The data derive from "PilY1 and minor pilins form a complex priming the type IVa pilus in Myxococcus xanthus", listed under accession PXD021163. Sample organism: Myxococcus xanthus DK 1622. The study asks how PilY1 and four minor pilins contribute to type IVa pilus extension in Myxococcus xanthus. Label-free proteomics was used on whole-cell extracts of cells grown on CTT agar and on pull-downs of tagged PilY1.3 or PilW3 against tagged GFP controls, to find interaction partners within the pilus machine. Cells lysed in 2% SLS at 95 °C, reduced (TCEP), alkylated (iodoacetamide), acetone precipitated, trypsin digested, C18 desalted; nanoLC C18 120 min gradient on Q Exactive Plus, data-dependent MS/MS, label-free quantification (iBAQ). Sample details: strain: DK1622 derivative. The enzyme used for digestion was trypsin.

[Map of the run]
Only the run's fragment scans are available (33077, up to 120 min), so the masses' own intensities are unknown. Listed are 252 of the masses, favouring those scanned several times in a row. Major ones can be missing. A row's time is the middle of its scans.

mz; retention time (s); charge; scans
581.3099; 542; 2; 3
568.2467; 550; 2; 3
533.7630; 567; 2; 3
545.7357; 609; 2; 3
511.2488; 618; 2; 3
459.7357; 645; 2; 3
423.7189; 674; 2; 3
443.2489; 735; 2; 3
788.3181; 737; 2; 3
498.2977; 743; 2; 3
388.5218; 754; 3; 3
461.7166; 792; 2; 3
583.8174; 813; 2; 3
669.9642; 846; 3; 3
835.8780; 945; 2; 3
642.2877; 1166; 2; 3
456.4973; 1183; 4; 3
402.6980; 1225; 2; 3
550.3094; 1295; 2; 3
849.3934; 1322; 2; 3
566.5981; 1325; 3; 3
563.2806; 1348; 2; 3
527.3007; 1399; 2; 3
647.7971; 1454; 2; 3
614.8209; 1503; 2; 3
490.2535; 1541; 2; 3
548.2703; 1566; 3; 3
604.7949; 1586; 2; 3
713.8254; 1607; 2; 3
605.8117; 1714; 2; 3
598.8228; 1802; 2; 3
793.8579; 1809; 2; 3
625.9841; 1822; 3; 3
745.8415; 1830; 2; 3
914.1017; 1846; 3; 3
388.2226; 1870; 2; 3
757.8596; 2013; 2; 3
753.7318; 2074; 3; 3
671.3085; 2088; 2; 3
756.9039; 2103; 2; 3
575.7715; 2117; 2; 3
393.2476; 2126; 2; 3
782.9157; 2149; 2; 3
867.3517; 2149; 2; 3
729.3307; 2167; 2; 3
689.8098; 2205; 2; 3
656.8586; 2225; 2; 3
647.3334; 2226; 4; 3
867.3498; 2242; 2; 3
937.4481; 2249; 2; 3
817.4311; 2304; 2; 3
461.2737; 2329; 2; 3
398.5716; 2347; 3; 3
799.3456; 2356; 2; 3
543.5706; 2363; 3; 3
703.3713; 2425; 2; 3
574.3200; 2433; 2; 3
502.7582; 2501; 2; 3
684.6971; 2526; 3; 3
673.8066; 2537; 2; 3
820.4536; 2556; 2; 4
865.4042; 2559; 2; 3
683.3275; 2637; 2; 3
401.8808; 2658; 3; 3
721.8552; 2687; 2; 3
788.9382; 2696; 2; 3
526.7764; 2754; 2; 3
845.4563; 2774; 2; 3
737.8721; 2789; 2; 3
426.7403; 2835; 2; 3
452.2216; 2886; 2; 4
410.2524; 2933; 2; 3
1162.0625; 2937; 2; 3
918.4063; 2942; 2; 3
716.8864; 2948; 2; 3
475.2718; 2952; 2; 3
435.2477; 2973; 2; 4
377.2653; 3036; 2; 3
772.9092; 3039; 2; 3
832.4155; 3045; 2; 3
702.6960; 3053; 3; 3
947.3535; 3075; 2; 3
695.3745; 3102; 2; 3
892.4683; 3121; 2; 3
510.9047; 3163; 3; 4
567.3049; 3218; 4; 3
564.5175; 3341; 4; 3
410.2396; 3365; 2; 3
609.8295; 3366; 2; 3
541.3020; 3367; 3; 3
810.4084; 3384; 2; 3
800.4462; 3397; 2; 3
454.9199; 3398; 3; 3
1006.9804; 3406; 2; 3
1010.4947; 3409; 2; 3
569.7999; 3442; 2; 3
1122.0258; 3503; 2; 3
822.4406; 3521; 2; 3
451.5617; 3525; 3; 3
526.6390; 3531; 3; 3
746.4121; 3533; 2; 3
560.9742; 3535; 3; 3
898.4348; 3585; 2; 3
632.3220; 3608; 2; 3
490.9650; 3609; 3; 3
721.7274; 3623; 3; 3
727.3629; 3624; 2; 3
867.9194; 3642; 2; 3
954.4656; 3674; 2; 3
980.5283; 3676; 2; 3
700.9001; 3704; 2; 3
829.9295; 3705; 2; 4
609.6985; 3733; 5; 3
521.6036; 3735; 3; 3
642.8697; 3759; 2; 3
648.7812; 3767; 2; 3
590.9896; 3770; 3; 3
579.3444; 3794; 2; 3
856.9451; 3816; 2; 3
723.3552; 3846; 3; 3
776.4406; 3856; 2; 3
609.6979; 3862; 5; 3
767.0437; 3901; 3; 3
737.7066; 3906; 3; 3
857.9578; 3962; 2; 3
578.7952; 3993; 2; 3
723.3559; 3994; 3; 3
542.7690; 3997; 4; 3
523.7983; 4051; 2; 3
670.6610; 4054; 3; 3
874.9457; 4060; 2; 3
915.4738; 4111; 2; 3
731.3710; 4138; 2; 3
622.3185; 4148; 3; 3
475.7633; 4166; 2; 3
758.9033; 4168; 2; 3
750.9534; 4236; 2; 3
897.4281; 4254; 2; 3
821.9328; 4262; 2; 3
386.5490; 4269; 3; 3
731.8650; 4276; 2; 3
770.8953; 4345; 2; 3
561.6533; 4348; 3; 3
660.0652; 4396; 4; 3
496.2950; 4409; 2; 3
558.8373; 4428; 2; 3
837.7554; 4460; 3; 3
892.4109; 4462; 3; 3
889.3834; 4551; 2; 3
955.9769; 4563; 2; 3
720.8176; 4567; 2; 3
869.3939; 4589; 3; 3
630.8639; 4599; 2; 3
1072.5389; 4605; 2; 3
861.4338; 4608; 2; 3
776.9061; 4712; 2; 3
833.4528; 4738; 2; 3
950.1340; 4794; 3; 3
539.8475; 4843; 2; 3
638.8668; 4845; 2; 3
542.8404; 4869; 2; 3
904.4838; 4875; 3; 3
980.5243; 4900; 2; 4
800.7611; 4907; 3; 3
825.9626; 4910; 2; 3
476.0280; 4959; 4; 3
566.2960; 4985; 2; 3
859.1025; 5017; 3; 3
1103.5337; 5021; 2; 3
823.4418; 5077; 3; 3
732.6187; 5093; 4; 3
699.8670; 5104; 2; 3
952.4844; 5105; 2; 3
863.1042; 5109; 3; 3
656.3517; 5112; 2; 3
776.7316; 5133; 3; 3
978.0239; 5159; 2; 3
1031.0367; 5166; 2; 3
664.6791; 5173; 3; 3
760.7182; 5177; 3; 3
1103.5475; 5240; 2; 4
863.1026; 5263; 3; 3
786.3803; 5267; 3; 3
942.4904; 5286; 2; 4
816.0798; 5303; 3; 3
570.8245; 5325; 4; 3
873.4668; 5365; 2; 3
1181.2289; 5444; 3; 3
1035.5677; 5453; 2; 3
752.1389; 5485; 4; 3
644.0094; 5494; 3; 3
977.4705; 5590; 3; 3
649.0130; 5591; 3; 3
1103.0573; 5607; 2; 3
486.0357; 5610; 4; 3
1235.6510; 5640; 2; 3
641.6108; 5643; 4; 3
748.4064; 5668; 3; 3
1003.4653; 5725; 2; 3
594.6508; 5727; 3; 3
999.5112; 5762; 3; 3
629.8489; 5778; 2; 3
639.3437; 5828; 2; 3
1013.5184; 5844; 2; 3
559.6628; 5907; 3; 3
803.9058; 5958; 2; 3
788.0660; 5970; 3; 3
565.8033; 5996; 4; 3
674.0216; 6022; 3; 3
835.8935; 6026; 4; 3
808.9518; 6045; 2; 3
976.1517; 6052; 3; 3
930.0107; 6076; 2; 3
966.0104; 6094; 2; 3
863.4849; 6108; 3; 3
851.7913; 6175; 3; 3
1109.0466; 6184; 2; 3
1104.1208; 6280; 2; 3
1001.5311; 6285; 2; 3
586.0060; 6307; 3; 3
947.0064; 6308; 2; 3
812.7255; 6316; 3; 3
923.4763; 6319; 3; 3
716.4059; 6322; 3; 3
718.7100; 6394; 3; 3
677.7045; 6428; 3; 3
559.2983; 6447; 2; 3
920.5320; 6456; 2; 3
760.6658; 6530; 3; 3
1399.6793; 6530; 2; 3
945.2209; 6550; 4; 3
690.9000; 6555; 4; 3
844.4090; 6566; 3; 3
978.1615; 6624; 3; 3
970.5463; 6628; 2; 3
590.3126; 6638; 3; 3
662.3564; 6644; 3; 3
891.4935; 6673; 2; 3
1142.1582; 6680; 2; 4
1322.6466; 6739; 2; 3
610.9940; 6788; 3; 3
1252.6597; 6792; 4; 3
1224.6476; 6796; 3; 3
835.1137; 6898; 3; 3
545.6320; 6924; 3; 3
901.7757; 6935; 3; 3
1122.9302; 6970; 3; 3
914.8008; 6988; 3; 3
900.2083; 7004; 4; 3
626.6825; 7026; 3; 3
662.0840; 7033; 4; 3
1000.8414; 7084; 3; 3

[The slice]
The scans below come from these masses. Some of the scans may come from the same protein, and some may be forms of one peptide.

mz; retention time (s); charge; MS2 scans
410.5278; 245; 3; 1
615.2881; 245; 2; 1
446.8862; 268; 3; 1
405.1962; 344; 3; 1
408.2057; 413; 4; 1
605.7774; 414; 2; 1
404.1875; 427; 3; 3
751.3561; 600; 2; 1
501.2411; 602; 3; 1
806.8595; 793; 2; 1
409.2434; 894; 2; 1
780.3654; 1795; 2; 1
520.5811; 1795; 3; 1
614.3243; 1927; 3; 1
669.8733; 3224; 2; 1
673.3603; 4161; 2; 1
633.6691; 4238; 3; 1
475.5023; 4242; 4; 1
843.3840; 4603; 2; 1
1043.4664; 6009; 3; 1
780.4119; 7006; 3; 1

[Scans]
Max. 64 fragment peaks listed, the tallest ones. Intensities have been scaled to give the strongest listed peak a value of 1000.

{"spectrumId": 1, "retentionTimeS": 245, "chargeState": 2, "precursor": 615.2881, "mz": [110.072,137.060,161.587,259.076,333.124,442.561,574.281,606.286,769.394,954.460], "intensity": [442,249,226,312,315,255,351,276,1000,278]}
Candidate sequences:
1) QM[+15.9949]GQPTSHATR (confidence 0.90)
Source protein: Aha1 domain protein (MXAN_2836, Q1D8H6)
Peak annotations:
y(7) 769.394
imm(H) 110.072
b(3) 333.124
b(2)-NH3 259.076
y(9) 954.460
parent-H2O²⁺ 606.286

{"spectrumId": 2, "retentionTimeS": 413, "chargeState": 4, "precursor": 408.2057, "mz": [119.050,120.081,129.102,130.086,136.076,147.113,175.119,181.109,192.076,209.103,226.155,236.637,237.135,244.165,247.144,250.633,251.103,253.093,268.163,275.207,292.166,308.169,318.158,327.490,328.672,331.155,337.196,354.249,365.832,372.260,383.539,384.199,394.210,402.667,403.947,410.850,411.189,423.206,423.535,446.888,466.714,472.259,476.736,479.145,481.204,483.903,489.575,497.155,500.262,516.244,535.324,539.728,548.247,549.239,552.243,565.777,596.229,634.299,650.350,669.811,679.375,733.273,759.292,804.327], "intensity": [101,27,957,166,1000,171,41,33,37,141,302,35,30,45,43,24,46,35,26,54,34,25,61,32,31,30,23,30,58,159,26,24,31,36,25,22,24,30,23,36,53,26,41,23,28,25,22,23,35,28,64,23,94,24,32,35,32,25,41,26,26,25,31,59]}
Candidate sequences:
1) YKAHVEDHDYPKK (confidence 0.99)
Source protein: Small ribosomal subunit protein uS17 (rpsQ, Q1D766)
Peak annotations:
imm(Y) 136.076
y(1)-H2O 129.102
int PK 226.155
y(1) 147.113
y(1)-NH3 130.086
y(3) 372.260
int AH 209.103
b(9)²⁺ 548.247
y(4) 535.324
b(9)³⁺ 365.832
y(2) 275.207
y(5) 650.350
y(11)³⁺ 446.888
int DH 253.093
y(9)²⁺ 565.777
b(4) 500.262
b(2) 292.166
int AH-CO 181.109
b(8)³⁺ 327.490
y(6)²⁺ 394.210
y(10)³⁺ 423.206
y(3)-H2O 354.249
int HV 237.135
y(8)²⁺ 516.244
int HVED 481.204
y(4)²⁺ 268.163
parent-NH3⁴⁺ 403.947
b(4)²⁺ 250.633
int KAH 337.196
b(9)-NH3²⁺ 539.728

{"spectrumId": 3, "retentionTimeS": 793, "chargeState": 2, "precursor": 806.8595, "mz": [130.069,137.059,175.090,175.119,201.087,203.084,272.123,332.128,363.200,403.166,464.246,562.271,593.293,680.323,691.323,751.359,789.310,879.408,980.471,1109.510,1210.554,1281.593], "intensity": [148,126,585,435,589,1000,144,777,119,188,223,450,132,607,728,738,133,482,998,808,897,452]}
Candidate sequences:
1) MAEATETQASETSTR (confidence 0.99)
Source protein: Small ribosomal subunit protein uS17 (rpsQ, Q1D766)
Peak annotations:
b(2) 203.084
y(9) 980.471
y(11) 1210.554
y(10) 1109.510
b(3) 332.128
y(7) 751.359
y(6) 680.323
int AE 201.087
a(2) 175.090
y(8) 879.408
y(12) 1281.593
y(1) 175.119
y(4) 464.246
b(4) 403.166
int AEA 272.123
y(5) 593.293
y(3) 363.200

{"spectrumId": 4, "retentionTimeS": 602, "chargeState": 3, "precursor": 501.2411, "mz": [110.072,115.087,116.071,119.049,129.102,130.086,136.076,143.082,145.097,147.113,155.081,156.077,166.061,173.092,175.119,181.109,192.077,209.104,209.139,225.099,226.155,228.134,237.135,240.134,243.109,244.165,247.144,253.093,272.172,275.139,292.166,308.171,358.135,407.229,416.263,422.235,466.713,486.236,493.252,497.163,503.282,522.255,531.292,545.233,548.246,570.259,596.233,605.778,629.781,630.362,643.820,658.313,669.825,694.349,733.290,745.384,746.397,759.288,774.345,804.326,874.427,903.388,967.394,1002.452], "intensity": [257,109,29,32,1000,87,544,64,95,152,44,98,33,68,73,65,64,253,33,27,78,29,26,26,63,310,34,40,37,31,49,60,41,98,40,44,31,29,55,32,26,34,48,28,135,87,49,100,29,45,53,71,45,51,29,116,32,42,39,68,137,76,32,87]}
Compared with scan 2, the neutral mass is about 128.09 Da lighter. The peaks in common include scan 2's b(2), b(9)²⁺ and y(1). Shifted by that mass: that scan's y(3) to 244.165 (y(2) here), y(4) to 407.229 (y(3) here), y(5) to 522.255 (y(4) here).
Candidate sequences:
1) YKAHVEDHDYPK (confidence 0.99)
Source protein: Small ribosomal subunit protein uS17 (rpsQ, Q1D766)
Peak annotations:
y(1)-H2O 129.102
imm(Y) 136.076
y(2) 244.165
imm(H) 110.072
y(1) 147.113
b(9)²⁺ 548.246
y(10)²⁺ 605.778
y(3) 407.229
y(1)-NH3 130.086
y(8) 1002.452
y(9)²⁺ 570.259
y(2)-H2O 226.155
y(7) 903.388
int AHV 308.171
b(2) 292.166
y(11)²⁺ 669.825
y(6) 774.345
y(4) 522.255
int EDHD 497.163
b(2)-NH3 275.139
b(10)²⁺ 629.781

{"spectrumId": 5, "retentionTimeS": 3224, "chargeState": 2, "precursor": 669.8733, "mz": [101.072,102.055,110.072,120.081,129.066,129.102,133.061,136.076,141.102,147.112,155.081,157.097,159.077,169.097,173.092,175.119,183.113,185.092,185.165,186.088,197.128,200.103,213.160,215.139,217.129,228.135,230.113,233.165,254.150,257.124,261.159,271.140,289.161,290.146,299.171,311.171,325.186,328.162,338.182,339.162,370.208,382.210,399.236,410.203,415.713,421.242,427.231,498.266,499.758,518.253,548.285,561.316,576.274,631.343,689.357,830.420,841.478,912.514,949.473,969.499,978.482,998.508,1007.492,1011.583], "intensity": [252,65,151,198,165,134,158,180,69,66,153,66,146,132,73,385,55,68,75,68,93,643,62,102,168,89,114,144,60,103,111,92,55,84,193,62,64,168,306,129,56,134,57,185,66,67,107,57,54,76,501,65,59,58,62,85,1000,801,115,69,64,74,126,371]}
Candidate sequences:
1) GAAQVAPLIVEDR (confidence 0.99)
Source protein: EAL domain protein (MXAN_2530, Q1D9C4)
Peak annotations:
y(7) 841.478
y(8) 912.514
b(3) 200.103
y(1) 175.119
y(9) 1011.583
a(2) 101.072
int AQV 299.171
b(5)-NH3 410.203
b(4) 328.162
b(2) 129.066
int AP 169.097
b(5) 427.231
int AAQ 271.140
int QV 228.135
y(2) 290.146
y(4) 518.253
int IV-CO 185.165
int AP-CO 141.102
y(7)²⁺ 421.242
imm(E) 102.055
y(10)-H2O²⁺ 561.316
int IV 213.160
y(5) 631.343
a(5) 399.236
b(6) 498.266
int AAQV 370.208

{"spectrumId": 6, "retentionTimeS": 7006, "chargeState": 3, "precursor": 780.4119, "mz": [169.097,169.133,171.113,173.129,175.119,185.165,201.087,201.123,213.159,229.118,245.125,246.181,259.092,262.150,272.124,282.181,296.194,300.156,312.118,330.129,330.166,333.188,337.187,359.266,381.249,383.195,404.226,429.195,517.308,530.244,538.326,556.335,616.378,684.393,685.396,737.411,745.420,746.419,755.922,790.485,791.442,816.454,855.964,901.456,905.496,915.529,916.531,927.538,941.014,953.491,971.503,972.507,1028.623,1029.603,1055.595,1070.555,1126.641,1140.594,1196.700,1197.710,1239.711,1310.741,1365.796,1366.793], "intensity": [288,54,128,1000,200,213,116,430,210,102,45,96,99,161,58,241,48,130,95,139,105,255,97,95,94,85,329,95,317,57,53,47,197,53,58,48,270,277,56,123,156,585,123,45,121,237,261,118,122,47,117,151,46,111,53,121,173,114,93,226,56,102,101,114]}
Candidate sequences:
1) TVEEAVEAAEALAQHGFGAVLVK (confidence 0.99)
Source protein: Phosphomethylpyrimidine kinase (MXAN_5085, Q1D284)
Peak annotations:
a(2) 173.129
b(2) 201.123
y(11) 1126.641
y(16)²⁺ 791.442
int EEA 330.129
int EAV 300.156
y(17)²⁺ 855.964
y(8) 790.485
y(19)²⁺ 941.014
y(18)²⁺ 905.496
y(9) 927.538
b(3) 330.166
y(13) 1310.741
y(2) 246.181
y(3) 359.266
int VEEA 429.195
int EEA-H2O 312.118
int EAA 272.124
b(5) 530.244
y(12) 1239.711
y(15)²⁺ 755.922
y(10) 1055.595
Probably co-isolated: VLETLGASEAPAPALVAEVLAASR (3+), giving y(1) 175.119, b(2) 213.159, y(2) 262.150, y(3) 333.188, y(4) 404.226, y(5) 517.308, b(5) 556.335, y(6) 616.378, b(7) 684.393, y(7) 745.420, y(8) 816.454, y(9) 915.529, b(10) 971.503, y(12) 1196.700

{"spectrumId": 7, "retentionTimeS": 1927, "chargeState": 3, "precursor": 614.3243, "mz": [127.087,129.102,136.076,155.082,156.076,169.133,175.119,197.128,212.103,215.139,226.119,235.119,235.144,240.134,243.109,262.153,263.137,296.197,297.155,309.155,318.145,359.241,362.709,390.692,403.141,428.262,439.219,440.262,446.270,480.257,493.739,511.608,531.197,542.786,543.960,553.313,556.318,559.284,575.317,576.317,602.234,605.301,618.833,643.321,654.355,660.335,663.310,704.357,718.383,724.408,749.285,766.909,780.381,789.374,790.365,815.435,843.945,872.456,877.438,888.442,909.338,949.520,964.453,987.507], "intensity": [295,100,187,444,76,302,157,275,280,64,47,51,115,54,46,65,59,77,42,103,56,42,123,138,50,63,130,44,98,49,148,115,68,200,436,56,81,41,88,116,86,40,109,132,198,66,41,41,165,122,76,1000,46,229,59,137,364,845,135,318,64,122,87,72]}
Candidate sequences:
1) PGGPPQAMRPGAPAGAPVGR (confidence 0.90)
Peak annotations:
y(16)²⁺ 766.909
y(19)²⁺ 872.456
b(2) 155.082
y(17)³⁺ 543.960
y(18)²⁺ 843.945
int PV-CO 169.133
a(2) 127.087
b(3) 212.103
int PV 197.128
y(14)²⁺ 654.355
y(15)²⁺ 718.383
y(1) 175.119
y(17)²⁺ 815.435
b(14)²⁺ 643.321
y(8)²⁺ 362.709
y(8) 724.408
y(11) 949.520
y(13)²⁺ 618.833
b(4) 309.155
y(6) 556.318
y(4) 428.262
y(12)²⁺ 553.313
int APA 240.134
int PQ 226.119
int PQA 297.155
b(12)²⁺ 559.284
b(7) 605.301
Probably co-isolated: KGQYVITGGNDEEAISR (3+), giving y(2) 262.153, y(4) 446.270, y(5) 575.317, b(5) 576.317, y(6) 704.357

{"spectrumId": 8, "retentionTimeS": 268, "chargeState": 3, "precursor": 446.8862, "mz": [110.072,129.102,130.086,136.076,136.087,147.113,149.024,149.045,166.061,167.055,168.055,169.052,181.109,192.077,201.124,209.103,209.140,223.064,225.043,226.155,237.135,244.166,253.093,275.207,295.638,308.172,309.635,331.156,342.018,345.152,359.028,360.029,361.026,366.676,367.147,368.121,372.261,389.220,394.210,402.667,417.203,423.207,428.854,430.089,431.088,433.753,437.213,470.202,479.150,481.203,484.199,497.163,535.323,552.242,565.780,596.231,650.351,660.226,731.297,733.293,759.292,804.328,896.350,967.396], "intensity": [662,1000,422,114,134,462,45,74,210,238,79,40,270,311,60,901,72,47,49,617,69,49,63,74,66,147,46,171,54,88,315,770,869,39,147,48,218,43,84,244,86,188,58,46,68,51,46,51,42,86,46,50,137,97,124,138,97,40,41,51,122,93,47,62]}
Compared with scan 2, the neutral mass is about 291.16 Da lighter. The peaks in common include scan 2's y(1), y(2), y(3), y(4), y(5), y(6)²⁺, y(9)²⁺ and y(10)³⁺. Moved by the same mass, divided by the ion's charge: that scan's b(4) to 209.103 (b(2) here), b(9)²⁺ to 402.667 (b(7)²⁺ here).
Candidate sequences:
1) AHVEDHDYPKK (confidence 0.99)
Source protein: Small ribosomal subunit protein uS17 (rpsQ, Q1D766)
Peak annotations:
y(1)-H2O 129.102
b(2) 209.103
imm(H) 110.072
y(1) 147.113
y(1)-NH3 130.086
a(2) 181.109
b(7)²⁺ 402.667
y(3) 372.261
y(10)³⁺ 423.207
b(3) 308.172
y(4) 535.323
y(9)²⁺ 565.780
imm(Y) 136.076
y(5) 650.351
b(5) 552.242
b(7) 804.328
b(6)²⁺ 345.152
int HVED 481.203
y(6)²⁺ 394.210
y(2) 275.207
b(8) 967.396
int EDHD 497.163
int DHD 368.121
b(8)²⁺ 484.199
b(4) 437.213
int YPK 389.220

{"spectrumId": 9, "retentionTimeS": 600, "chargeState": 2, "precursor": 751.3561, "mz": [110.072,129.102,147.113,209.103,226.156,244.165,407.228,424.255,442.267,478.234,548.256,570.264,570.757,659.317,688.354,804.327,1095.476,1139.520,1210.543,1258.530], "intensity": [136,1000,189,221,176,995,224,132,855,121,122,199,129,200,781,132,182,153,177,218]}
The same neutral mass as scan 4, at another charge and at about the same time. Shared peaks include that scan's b(9)²⁺, y(1), y(2), y(3) and y(9)²⁺.
Candidate sequences:
1) YKAHVEDHDYPK (confidence 0.99)
Source protein: Small ribosomal subunit protein uS17 (rpsQ, Q1D766)
Peak annotations:
y(1)-H2O 129.102
y(2) 244.165
y(3) 407.228
int AH 209.103
b(10) 1258.530
y(5) 659.317
y(9)²⁺ 570.264
y(1) 147.113
b(9) 1095.476
y(10) 1210.543
y(2)-H2O 226.156
y(9) 1139.520
imm(H) 110.072
b(9)²⁺ 548.256

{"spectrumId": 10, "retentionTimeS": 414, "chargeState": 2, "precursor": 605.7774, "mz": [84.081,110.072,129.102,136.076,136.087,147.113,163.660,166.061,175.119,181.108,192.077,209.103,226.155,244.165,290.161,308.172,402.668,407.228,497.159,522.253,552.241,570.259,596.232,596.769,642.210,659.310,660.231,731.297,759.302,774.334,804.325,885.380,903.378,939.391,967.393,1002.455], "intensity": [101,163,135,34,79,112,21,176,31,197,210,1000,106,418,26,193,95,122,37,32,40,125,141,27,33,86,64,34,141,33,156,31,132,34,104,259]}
Compared with scan 8, the neutral mass is about 128.10 Da lighter. Shared peaks include scan 8's b(2), b(3), b(5), b(7), b(7)²⁺, b(8) and y(1). Moved by the same mass: that scan's y(3) to 244.165 (y(2) here), y(4) to 407.228 (y(3) here), y(5) to 522.253 (y(4) here).
Candidate sequences:
1) AHVEDHDYPK (confidence 0.99)
Source protein: Small ribosomal subunit protein uS17 (rpsQ, Q1D766)
Peak annotations:
b(2) 209.103
y(2) 244.165
y(8) 1002.455
a(2) 181.108
b(3) 308.172
imm(H) 110.072
b(7) 804.325
y(1)-H2O 129.102
y(7) 903.378
y(9)²⁺ 570.259
y(3) 407.228
y(1) 147.113
y(2)-H2O 226.155
b(8) 967.393
imm(K-NH3) 84.081
b(7)²⁺ 402.668
y(5) 659.310
b(5) 552.241
int EDHD 497.159
a(8) 939.391
imm(Y) 136.076
y(6) 774.334
y(4) 522.253
y(7)-H2O 885.380
parent-H2O²⁺ 596.769
b(3)-H2O 290.161

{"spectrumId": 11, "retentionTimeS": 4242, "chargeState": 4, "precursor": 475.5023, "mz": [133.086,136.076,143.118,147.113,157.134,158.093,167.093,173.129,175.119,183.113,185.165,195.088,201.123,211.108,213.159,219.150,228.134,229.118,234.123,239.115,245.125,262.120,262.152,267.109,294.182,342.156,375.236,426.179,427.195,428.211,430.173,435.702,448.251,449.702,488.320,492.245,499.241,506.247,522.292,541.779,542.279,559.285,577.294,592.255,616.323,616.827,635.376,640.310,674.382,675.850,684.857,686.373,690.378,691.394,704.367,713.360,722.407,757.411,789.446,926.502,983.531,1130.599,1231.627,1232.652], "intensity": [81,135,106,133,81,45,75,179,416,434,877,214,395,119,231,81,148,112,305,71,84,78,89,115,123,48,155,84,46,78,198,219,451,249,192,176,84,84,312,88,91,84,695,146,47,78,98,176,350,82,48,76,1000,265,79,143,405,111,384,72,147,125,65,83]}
Candidate sequences:
1) VLNFGHTFGHVLESVSR (confidence 0.99)
Source protein: 3-dehydroquinate synthase (MXAN_3521, Q1D6K8)
Peak annotations:
y(6) 690.378
a(2) 185.165
y(5) 577.294
y(4) 448.251
y(1) 175.119
y(7) 789.446
int NF-CO 234.123
b(2) 213.159
int GH 195.088
int LN 228.134
y(9) 983.531
y(13)²⁺ 713.360
y(10) 1130.599
y(2) 262.152
y(2)-NH3 245.125
y(5)-H2O 559.285
y(12)-H2O²⁺ 675.850
y(13)-H2O²⁺ 704.367
int NF 262.120
int GH-CO 167.093
y(8) 926.502
int HT 239.115
y(11) 1231.627
y(12)²⁺ 684.857
int FGH 342.156
y(11)²⁺ 616.323
y(1)-NH3 158.093
Probably co-isolated: EHYPLIGELSLR (3+), giving b(2) 267.109, y(3) 375.236, b(3) 430.173, y(4) 488.320, b(5) 640.310, y(6) 674.382

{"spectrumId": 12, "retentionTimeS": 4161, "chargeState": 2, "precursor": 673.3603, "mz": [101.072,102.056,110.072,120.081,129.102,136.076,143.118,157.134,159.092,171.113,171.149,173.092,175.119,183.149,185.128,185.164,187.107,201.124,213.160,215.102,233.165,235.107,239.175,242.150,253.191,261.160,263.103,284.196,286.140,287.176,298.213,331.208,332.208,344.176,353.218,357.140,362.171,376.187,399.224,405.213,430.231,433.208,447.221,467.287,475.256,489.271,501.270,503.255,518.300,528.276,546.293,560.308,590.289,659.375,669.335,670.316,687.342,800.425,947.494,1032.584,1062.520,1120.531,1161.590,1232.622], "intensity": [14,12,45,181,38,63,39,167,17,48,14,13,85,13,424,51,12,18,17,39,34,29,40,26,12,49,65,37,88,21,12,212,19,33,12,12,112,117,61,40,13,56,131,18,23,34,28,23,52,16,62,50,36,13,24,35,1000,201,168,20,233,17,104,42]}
Candidate sequences:
1) IAVDFLPSGDGVR (confidence 0.99)
Source protein: Aha1 domain protein (MXAN_2836, Q1D8H6)
Peak annotations:
y(7) 687.342
b(2) 185.128
y(10) 1062.520
y(3) 331.208
y(8) 800.425
imm(F) 120.081
y(9) 947.494
a(2) 157.134
int DFL 376.187
int VDF 362.171
y(11) 1161.590
int AVD 286.140
y(1) 175.119
int DF 263.103
b(5) 546.293
b(4) 399.224
int AVDF 433.208
a(5) 518.300
int FL 261.160
int AV 171.113
y(12) 1232.622
int VD 215.102
int AV-CO 143.118
b(3) 284.196
y(6) 590.289
y(7)-NH3 670.316
int FL-CO 233.165
y(7)²⁺ 344.176
int DF-CO 235.107
y(7)-H2O 669.335
int VDFL 475.256
y(5) 503.255
b(5)-H2O 528.276
b(6) 659.375
int VD-CO 187.107
int PSGD 357.140

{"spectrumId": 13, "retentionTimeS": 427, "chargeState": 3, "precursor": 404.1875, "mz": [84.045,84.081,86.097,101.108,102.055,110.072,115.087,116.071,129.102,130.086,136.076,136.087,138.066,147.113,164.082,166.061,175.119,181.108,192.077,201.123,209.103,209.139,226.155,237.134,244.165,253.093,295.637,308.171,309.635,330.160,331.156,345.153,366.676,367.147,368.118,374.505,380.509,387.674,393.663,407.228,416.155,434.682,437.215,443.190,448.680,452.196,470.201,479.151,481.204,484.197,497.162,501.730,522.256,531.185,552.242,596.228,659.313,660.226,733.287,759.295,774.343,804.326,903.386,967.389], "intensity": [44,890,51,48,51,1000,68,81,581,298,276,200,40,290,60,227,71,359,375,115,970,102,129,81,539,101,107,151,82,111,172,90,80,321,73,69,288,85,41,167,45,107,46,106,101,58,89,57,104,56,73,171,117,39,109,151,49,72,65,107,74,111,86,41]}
The same neutral mass as scan 10, in a different charge state and at about the same time. The peaks in common include that scan's b(8), y(1), y(2), y(3), y(4), y(5), y(6) and y(7).
Candidate sequences:
1) AHVEDHDYPK (confidence 0.99)
Source protein: Small ribosomal subunit protein uS17 (rpsQ, Q1D766)
Peak annotations:
imm(H) 110.072
b(2) 209.103
imm(K-NH3) 84.081
y(1)-H2O 129.102
y(2) 244.165
a(2) 181.108
y(1)-NH3 130.086
y(1) 147.113
y(9)³⁺ 380.509
imm(Y) 136.076
y(8)²⁺ 501.730
y(3) 407.228
b(3) 308.171
y(2)-H2O 226.155
y(4) 522.256
b(7) 804.326
y(5)²⁺ 330.160
b(5) 552.242
y(7)-H2O²⁺ 443.190
int HVED 481.204
int HV-CO 209.139
int DH 253.093
b(6)²⁺ 345.153
y(7) 903.386
y(6)²⁺ 387.674
int HV 237.134
y(6) 774.343
int DHD 368.118
int EDHD 497.162
y(7)²⁺ 452.196
b(8)²⁺ 484.197
imm(E) 102.055
y(5) 659.313
imm(K) 101.108
b(4) 437.215
int HDY 416.155
imm(E-H2O) 84.045
b(7)-H2O²⁺ 393.663
b(8) 967.389
int DHDY 531.185

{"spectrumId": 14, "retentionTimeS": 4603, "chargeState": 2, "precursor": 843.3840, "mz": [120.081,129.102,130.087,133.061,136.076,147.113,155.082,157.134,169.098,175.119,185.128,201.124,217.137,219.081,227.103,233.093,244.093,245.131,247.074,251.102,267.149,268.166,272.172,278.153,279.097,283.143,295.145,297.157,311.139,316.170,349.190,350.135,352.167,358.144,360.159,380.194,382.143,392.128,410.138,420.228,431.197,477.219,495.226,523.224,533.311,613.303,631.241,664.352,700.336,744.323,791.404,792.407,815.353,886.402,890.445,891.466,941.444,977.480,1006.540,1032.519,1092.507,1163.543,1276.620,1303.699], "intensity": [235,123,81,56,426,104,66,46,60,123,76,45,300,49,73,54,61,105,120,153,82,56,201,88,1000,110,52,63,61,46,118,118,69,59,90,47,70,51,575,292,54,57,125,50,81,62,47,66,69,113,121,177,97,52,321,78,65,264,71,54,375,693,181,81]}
Candidate sequences:
1) YDMIADSPEMIAAMK (confidence 0.99)
Source protein: Aha1 domain protein (MXAN_2836, Q1D8H6)
Peak annotations:
b(2) 279.097
y(11) 1163.543
b(3) 410.138
imm(Y) 136.076
y(10) 1092.507
y(8) 890.445
int MI-CO 217.137
y(4) 420.228
y(9) 977.480
y(12) 1276.620
a(2) 251.102
a(4) 495.226
y(1)-H2O 129.102
int DM 247.074
y(3) 349.190
int MI 245.131
y(1) 147.113
int DMI 360.159
y(2) 278.153
y(5) 533.311
y(1)-NH3 130.087
int IA 185.128
int PE 227.103
a(3) 382.143
y(6) 664.352
int PEMIAA 613.303
int PEM 358.144
int DMIA 431.197
b(3)-H2O 392.128
b(4) 523.224
int DM-CO 219.081
int IA-CO 157.134
int MIA 316.170

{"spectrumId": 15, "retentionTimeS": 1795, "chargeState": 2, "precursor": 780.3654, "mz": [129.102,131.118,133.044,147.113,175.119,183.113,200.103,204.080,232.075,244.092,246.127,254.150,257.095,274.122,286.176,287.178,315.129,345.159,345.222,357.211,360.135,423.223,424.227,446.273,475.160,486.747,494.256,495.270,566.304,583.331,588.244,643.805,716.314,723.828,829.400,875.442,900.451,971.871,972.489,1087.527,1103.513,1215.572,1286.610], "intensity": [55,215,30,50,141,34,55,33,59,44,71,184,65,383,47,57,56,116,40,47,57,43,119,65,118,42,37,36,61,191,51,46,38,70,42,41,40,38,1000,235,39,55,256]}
Candidate sequences:
1) IC[+57.0215]AQDPYEHTGLR (confidence 0.99)
Source protein: 3-dehydroquinate synthase (MXAN_3521, Q1D6K8)
Peak annotations:
y(8) 972.489
b(2) 274.122
y(11) 1286.610
y(9) 1087.527
y(5) 583.331
y(1) 175.119
int C[+57.0215]AQD 475.160
b(3) 345.159
a(2) 246.127
y(12)²⁺ 723.828
y(4) 446.273
y(5)-NH3 566.304
int C[+57.0215]A 232.075
int C[+57.0215]AQ 360.135
int AQD 315.129
y(10) 1215.572
int AQ 200.103
b(5) 588.244
y(11)²⁺ 643.805
int QD 244.092
y(8)²⁺ 486.747
y(7) 875.442
y(3) 345.222
int C[+57.0215]A-CO 204.080
imm(C(cam)) 133.044

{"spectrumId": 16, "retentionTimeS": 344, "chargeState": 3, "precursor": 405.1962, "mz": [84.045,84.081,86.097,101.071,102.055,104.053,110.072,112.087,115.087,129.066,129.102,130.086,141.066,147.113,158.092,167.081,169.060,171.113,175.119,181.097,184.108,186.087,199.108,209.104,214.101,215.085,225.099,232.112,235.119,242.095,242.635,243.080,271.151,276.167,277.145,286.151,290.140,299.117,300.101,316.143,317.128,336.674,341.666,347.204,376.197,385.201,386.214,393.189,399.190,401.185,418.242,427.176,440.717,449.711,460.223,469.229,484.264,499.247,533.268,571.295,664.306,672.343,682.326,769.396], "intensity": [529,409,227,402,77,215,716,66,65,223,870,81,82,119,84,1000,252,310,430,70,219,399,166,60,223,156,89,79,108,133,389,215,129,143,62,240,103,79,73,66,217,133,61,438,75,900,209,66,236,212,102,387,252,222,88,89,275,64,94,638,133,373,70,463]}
Candidate sequences:
1) QMGQPTSHATR (confidence 0.99)
Source protein: Aha1 domain protein (MXAN_2836, Q1D8H6)
Peak annotations:
y(7)²⁺ 385.201
imm(H) 110.072
y(5) 571.295
imm(Q-NH3) 84.045
y(7) 769.396
y(3) 347.204
y(1) 175.119
a(1) 101.071
int GQ 186.087
y(4)²⁺ 242.635
b(4)-H2O 427.176
y(6) 672.343
int PT-CO 171.113
y(4) 484.264
y(8)-NH3²⁺ 440.717
y(5)²⁺ 286.151
parent-H2O³⁺ 399.190
b(3) 317.128
b(2)-NH3 243.080
imm(M) 104.053
int PT 199.108
y(2) 276.167
b(2)-H2O 242.095
y(6)²⁺ 336.674
int SH 225.099
y(9)-NH3²⁺ 469.229
y(1)-NH3 158.092
a(2) 232.112
b(3)-H2O 299.117
y(7)-H2O²⁺ 376.197
b(3)-NH3 300.101
int PT-H2O 181.097
imm(R-NH3) 112.087
y(5)-H2O²⁺ 277.145
int HA 209.104

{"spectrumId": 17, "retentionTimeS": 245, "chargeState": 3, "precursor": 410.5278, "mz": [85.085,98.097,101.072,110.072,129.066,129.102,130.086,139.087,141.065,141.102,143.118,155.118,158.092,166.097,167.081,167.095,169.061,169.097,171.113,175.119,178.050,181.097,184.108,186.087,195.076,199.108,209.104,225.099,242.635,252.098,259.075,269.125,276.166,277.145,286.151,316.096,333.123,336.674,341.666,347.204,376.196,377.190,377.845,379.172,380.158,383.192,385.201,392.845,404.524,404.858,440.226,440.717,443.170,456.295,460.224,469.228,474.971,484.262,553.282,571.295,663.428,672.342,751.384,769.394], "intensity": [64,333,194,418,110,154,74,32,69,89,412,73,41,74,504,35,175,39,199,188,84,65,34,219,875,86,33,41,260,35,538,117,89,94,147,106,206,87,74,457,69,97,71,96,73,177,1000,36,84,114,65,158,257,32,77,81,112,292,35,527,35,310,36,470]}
Compared with scan 16, this peptide measures about 15.99 Da heavier. Shared peaks include that scan's y(4), y(4)²⁺, y(5), y(5)²⁺, y(6), y(6)²⁺, y(7) and y(7)²⁺. Moved by the same mass: scan 16's b(3) to 333.123.
Candidate sequences:
1) QM[+15.9949]GQPTSHATR (confidence 0.99)
Source protein: Aha1 domain protein (MXAN_2836, Q1D8H6)
Peak annotations:
y(7)²⁺ 385.201
b(2)-NH3 259.075
y(5) 571.295
y(7) 769.394
y(3) 347.204
imm(H) 110.072
y(6) 672.342
y(4) 484.262
y(4)²⁺ 242.635
b(4)-H2O 443.170
int GQ 186.087
b(3) 333.123
int PT-CO 171.113
a(1) 101.072
y(1) 175.119
y(8)-NH3²⁺ 440.717
y(5)²⁺ 286.151
b(3)-CH4SO 269.125
parent-H2O³⁺+i 404.858
b(3)-NH3 316.096
y(5)-H2O²⁺ 277.145
y(2) 276.166
y(6)²⁺ 336.674
int PT 199.108
parent-H2O³⁺ 404.524
y(9)-NH3²⁺ 469.228
y(7)-H2O²⁺ 376.196
y(8)-H2O²⁺ 440.226
int PT-H2O 181.097
y(1)-NH3 158.092
int SH 225.099
y(7)-H2O 751.384
y(5)-H2O 553.282
int HA 209.104

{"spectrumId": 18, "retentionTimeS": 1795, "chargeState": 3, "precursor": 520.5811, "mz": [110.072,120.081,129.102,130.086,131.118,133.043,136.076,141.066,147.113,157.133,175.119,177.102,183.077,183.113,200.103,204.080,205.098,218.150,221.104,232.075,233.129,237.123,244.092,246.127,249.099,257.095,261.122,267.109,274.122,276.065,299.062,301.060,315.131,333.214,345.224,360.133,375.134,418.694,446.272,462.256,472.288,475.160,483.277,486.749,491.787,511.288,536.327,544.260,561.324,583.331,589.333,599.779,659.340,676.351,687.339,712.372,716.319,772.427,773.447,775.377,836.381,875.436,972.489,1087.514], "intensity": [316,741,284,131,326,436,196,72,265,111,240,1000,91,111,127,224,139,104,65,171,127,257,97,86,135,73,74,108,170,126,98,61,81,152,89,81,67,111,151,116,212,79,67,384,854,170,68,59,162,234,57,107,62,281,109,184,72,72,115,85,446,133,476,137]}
The same neutral mass as scan 15, in a different charge state and at about the same time. The peaks in common include that scan's y(1), y(3), y(4), y(5), y(7), y(8), y(8)²⁺ and y(9).
Candidate sequences:
1) IC[+57.0215]AQDPYEHTGLR (confidence 0.99)
Source protein: 3-dehydroquinate synthase (MXAN_3521, Q1D6K8)
Peak annotations:
y(8) 972.489
imm(C(cam)) 133.043
y(8)²⁺ 486.749
imm(H) 110.072
y(1) 175.119
y(5) 583.331
imm(Y) 136.076
y(6) 712.372
b(2) 274.122
y(4) 446.272
y(9) 1087.514
y(7) 875.436
y(10)-NH3²⁺ 599.779
y(3) 345.224
a(2) 246.127
int AQD 315.131
int C[+57.0215]AQ 360.133
int C[+57.0215]AQD 475.160
y(9)²⁺ 544.260

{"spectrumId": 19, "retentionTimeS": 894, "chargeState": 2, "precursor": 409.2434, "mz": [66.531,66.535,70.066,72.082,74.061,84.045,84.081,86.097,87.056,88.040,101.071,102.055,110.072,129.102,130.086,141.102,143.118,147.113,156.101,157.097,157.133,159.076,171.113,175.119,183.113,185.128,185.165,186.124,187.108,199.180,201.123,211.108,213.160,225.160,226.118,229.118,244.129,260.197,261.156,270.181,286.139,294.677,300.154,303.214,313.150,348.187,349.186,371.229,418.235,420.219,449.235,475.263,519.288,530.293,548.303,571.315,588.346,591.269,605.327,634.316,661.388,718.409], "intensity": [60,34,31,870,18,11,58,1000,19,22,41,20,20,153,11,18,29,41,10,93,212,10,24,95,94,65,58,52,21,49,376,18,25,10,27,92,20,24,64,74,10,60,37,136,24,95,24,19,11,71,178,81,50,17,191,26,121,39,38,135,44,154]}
Candidate sequences:
1) VGIVTSNK (confidence 0.99)
Source protein: Small ribosomal subunit protein uS17 (rpsQ, Q1D766)
Peak annotations:
imm(L/I) 86.097
imm(V) 72.082
int VT 201.123
y(5) 548.303
y(4) 449.235
y(7) 718.409
a(2) 129.102
y(3) 348.187
int VT-H2O 183.113
b(2) 157.097
b(3) 270.181
y(2) 261.156
imm(K-NH3) 84.081
int IV-CO 185.165
y(6) 661.388
y(1) 147.113
int GI-CO 143.118
int IV 213.160
int GI 171.113
y(2)-NH3 244.129
imm(N) 87.056
int GIVT 371.229
imm(T) 74.061
y(5)-H2O 530.293
y(1)-NH3 130.086

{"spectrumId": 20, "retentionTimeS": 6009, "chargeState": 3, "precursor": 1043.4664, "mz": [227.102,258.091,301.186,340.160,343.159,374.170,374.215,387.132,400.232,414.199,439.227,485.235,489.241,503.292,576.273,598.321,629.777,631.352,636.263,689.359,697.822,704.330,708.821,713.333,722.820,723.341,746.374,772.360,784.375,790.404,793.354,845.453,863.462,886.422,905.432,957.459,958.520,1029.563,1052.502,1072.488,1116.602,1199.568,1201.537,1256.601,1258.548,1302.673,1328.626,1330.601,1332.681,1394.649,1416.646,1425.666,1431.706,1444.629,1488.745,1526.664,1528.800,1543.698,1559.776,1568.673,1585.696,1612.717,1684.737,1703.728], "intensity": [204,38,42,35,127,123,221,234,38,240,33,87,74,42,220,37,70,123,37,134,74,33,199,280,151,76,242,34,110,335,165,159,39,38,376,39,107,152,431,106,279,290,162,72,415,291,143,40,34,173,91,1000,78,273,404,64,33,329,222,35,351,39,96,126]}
Candidate sequences:
1) NPAGVFHYADEGWVC[+57.0215]PEFFDTLSDAQR (confidence 0.99)
Source protein: 3-dehydroquinate synthase (MXAN_3521, Q1D6K8)
Peak annotations:
y(12) 1425.666
y(9) 1052.502
b(12) 1258.548
y(8) 905.432
y(13) 1585.696
y(7) 790.404
b(14) 1543.698
y(10) 1199.568
y(12)²⁺ 713.333
b(13) 1444.629
int C[+57.0215]PE 387.132
y(3) 374.215
y(5) 576.273
int PE 227.102
y(13)²⁺ 793.354
b(11) 1201.537
b(13)²⁺ 722.820
y(11) 1328.626
y(6) 689.359
b(15) 1703.728
int PEF 374.170
b(10) 1072.488
y(4) 489.241
b(12)²⁺ 629.777
b(14)-NH3 1526.664
b(9) 957.459
int C[+57.0215]P 258.091
b(8) 886.422
int PEFFD 636.263
b(4) 340.160
y(13)-NH3 1568.673
b(14)²⁺ 772.360
y(12)-H2O²⁺ 704.330
b(5) 439.227

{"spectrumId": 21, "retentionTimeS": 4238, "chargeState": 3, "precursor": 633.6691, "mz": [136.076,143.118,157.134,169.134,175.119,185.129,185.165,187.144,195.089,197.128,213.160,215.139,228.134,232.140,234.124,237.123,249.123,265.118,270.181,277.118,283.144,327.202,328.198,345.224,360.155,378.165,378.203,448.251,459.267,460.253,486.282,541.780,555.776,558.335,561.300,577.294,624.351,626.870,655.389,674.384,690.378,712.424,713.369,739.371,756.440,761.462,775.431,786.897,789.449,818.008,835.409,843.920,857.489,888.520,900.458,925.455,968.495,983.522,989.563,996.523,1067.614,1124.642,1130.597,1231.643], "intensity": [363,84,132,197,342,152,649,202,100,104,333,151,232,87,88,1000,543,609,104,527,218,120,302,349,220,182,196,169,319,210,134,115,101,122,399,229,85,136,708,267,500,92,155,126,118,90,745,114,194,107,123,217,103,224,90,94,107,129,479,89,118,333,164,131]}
Same neutral mass as scan 11, at another charge and at about the same time. The peaks in common include scan 11's y(4), y(5), y(6), y(7), y(9), y(10), y(11) and y(13)²⁺.
Candidate sequences:
1) VLNFGHTFGHVLESVSR (confidence 0.99)
Source protein: 3-dehydroquinate synthase (MXAN_3521, Q1D6K8)
Peak annotations:
a(2) 185.165
y(6) 690.378
y(1) 175.119
b(2) 213.160
y(5) 577.294
y(15)²⁺ 843.920
y(7) 789.449
y(4) 448.251
y(10) 1130.597
y(13)²⁺ 713.369
y(11) 1231.643
y(9) 983.522
y(15)-NH3²⁺ 835.409
b(3) 327.202
y(14)²⁺ 786.897
b(10)²⁺ 555.776
y(16)²⁺ 900.458
Probably co-isolated: TYLVGIKGPLTTPVGGGIR (3+), giving b(2) 265.118, y(3) 345.224, b(3) 378.203, y(5) 459.267, y(6) 558.335, y(7) 655.389, y(8) 756.440, y(9) 857.489, y(11) 1067.614, y(12) 1124.642

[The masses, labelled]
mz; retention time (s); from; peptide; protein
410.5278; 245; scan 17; QM[+15.9949]GQPTSHATR; Aha1 domain protein (Q1D8H6)
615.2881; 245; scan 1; QM[+15.9949]GQPTSHATR; Aha1 domain protein (Q1D8H6)
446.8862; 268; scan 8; AHVEDHDYPKK; rpsQ
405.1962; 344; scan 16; QMGQPTSHATR; Aha1 domain protein (Q1D8H6)
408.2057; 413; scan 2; YKAHVEDHDYPKK; rpsQ
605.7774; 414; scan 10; AHVEDHDYPK; rpsQ
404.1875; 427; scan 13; AHVEDHDYPK; rpsQ
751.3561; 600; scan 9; YKAHVEDHDYPK; rpsQ
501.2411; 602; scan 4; YKAHVEDHDYPK; rpsQ
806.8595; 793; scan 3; MAEATETQASETSTR; rpsQ
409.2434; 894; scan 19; VGIVTSNK; rpsQ
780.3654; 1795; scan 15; IC[+57.0215]AQDPYEHTGLR; 3-dehydroquinate synthase (Q1D6K8)
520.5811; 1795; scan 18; IC[+57.0215]AQDPYEHTGLR; 3-dehydroquinate synthase (Q1D6K8)
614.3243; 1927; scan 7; PGGPPQAMRPGAPAGAPVGR; -
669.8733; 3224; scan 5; GAAQVAPLIVEDR; EAL domain protein (Q1D9C4)
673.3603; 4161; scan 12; IAVDFLPSGDGVR; Aha1 domain protein (Q1D8H6)
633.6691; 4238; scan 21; VLNFGHTFGHVLESVSR; 3-dehydroquinate synthase (Q1D6K8)
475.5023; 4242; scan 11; VLNFGHTFGHVLESVSR; 3-dehydroquinate synthase (Q1D6K8)
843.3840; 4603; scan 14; YDMIADSPEMIAAMK; Aha1 domain protein (Q1D8H6)
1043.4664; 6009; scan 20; NPAGVFHYADEGWVC[+57.0215]PEFFDTLSDAQR; 3-dehydroquinate synthase (Q1D6K8)
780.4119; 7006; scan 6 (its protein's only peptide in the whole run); TVEEAVEAAEALAQHGFGAVLVK; Phosphomethylpyrimidine kinase (Q1D284) (rests on one peptide)

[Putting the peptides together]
- Scans 1, 12, 14, 16 and 17: 3 peptides of Aha1 domain protein (MXAN_2836, Q1D8H6). These scans cover residues 57-82 and 113-125 of its 158 residues.
- Scans 2, 3, 4, 8, 9, 10, 13 and 19: 6 peptides of Small ribosomal subunit protein uS17 (rpsQ, Q1D766). These scans cover residues 5-19, 26-33 and 61-73 of its 108 residues.
- Scans 11, 15, 18, 20 and 21: 3 peptides of 3-dehydroquinate synthase (MXAN_3521, Q1D6K8). These scans cover residues 115-141, 184-196 and 198-214 of its 326 residues.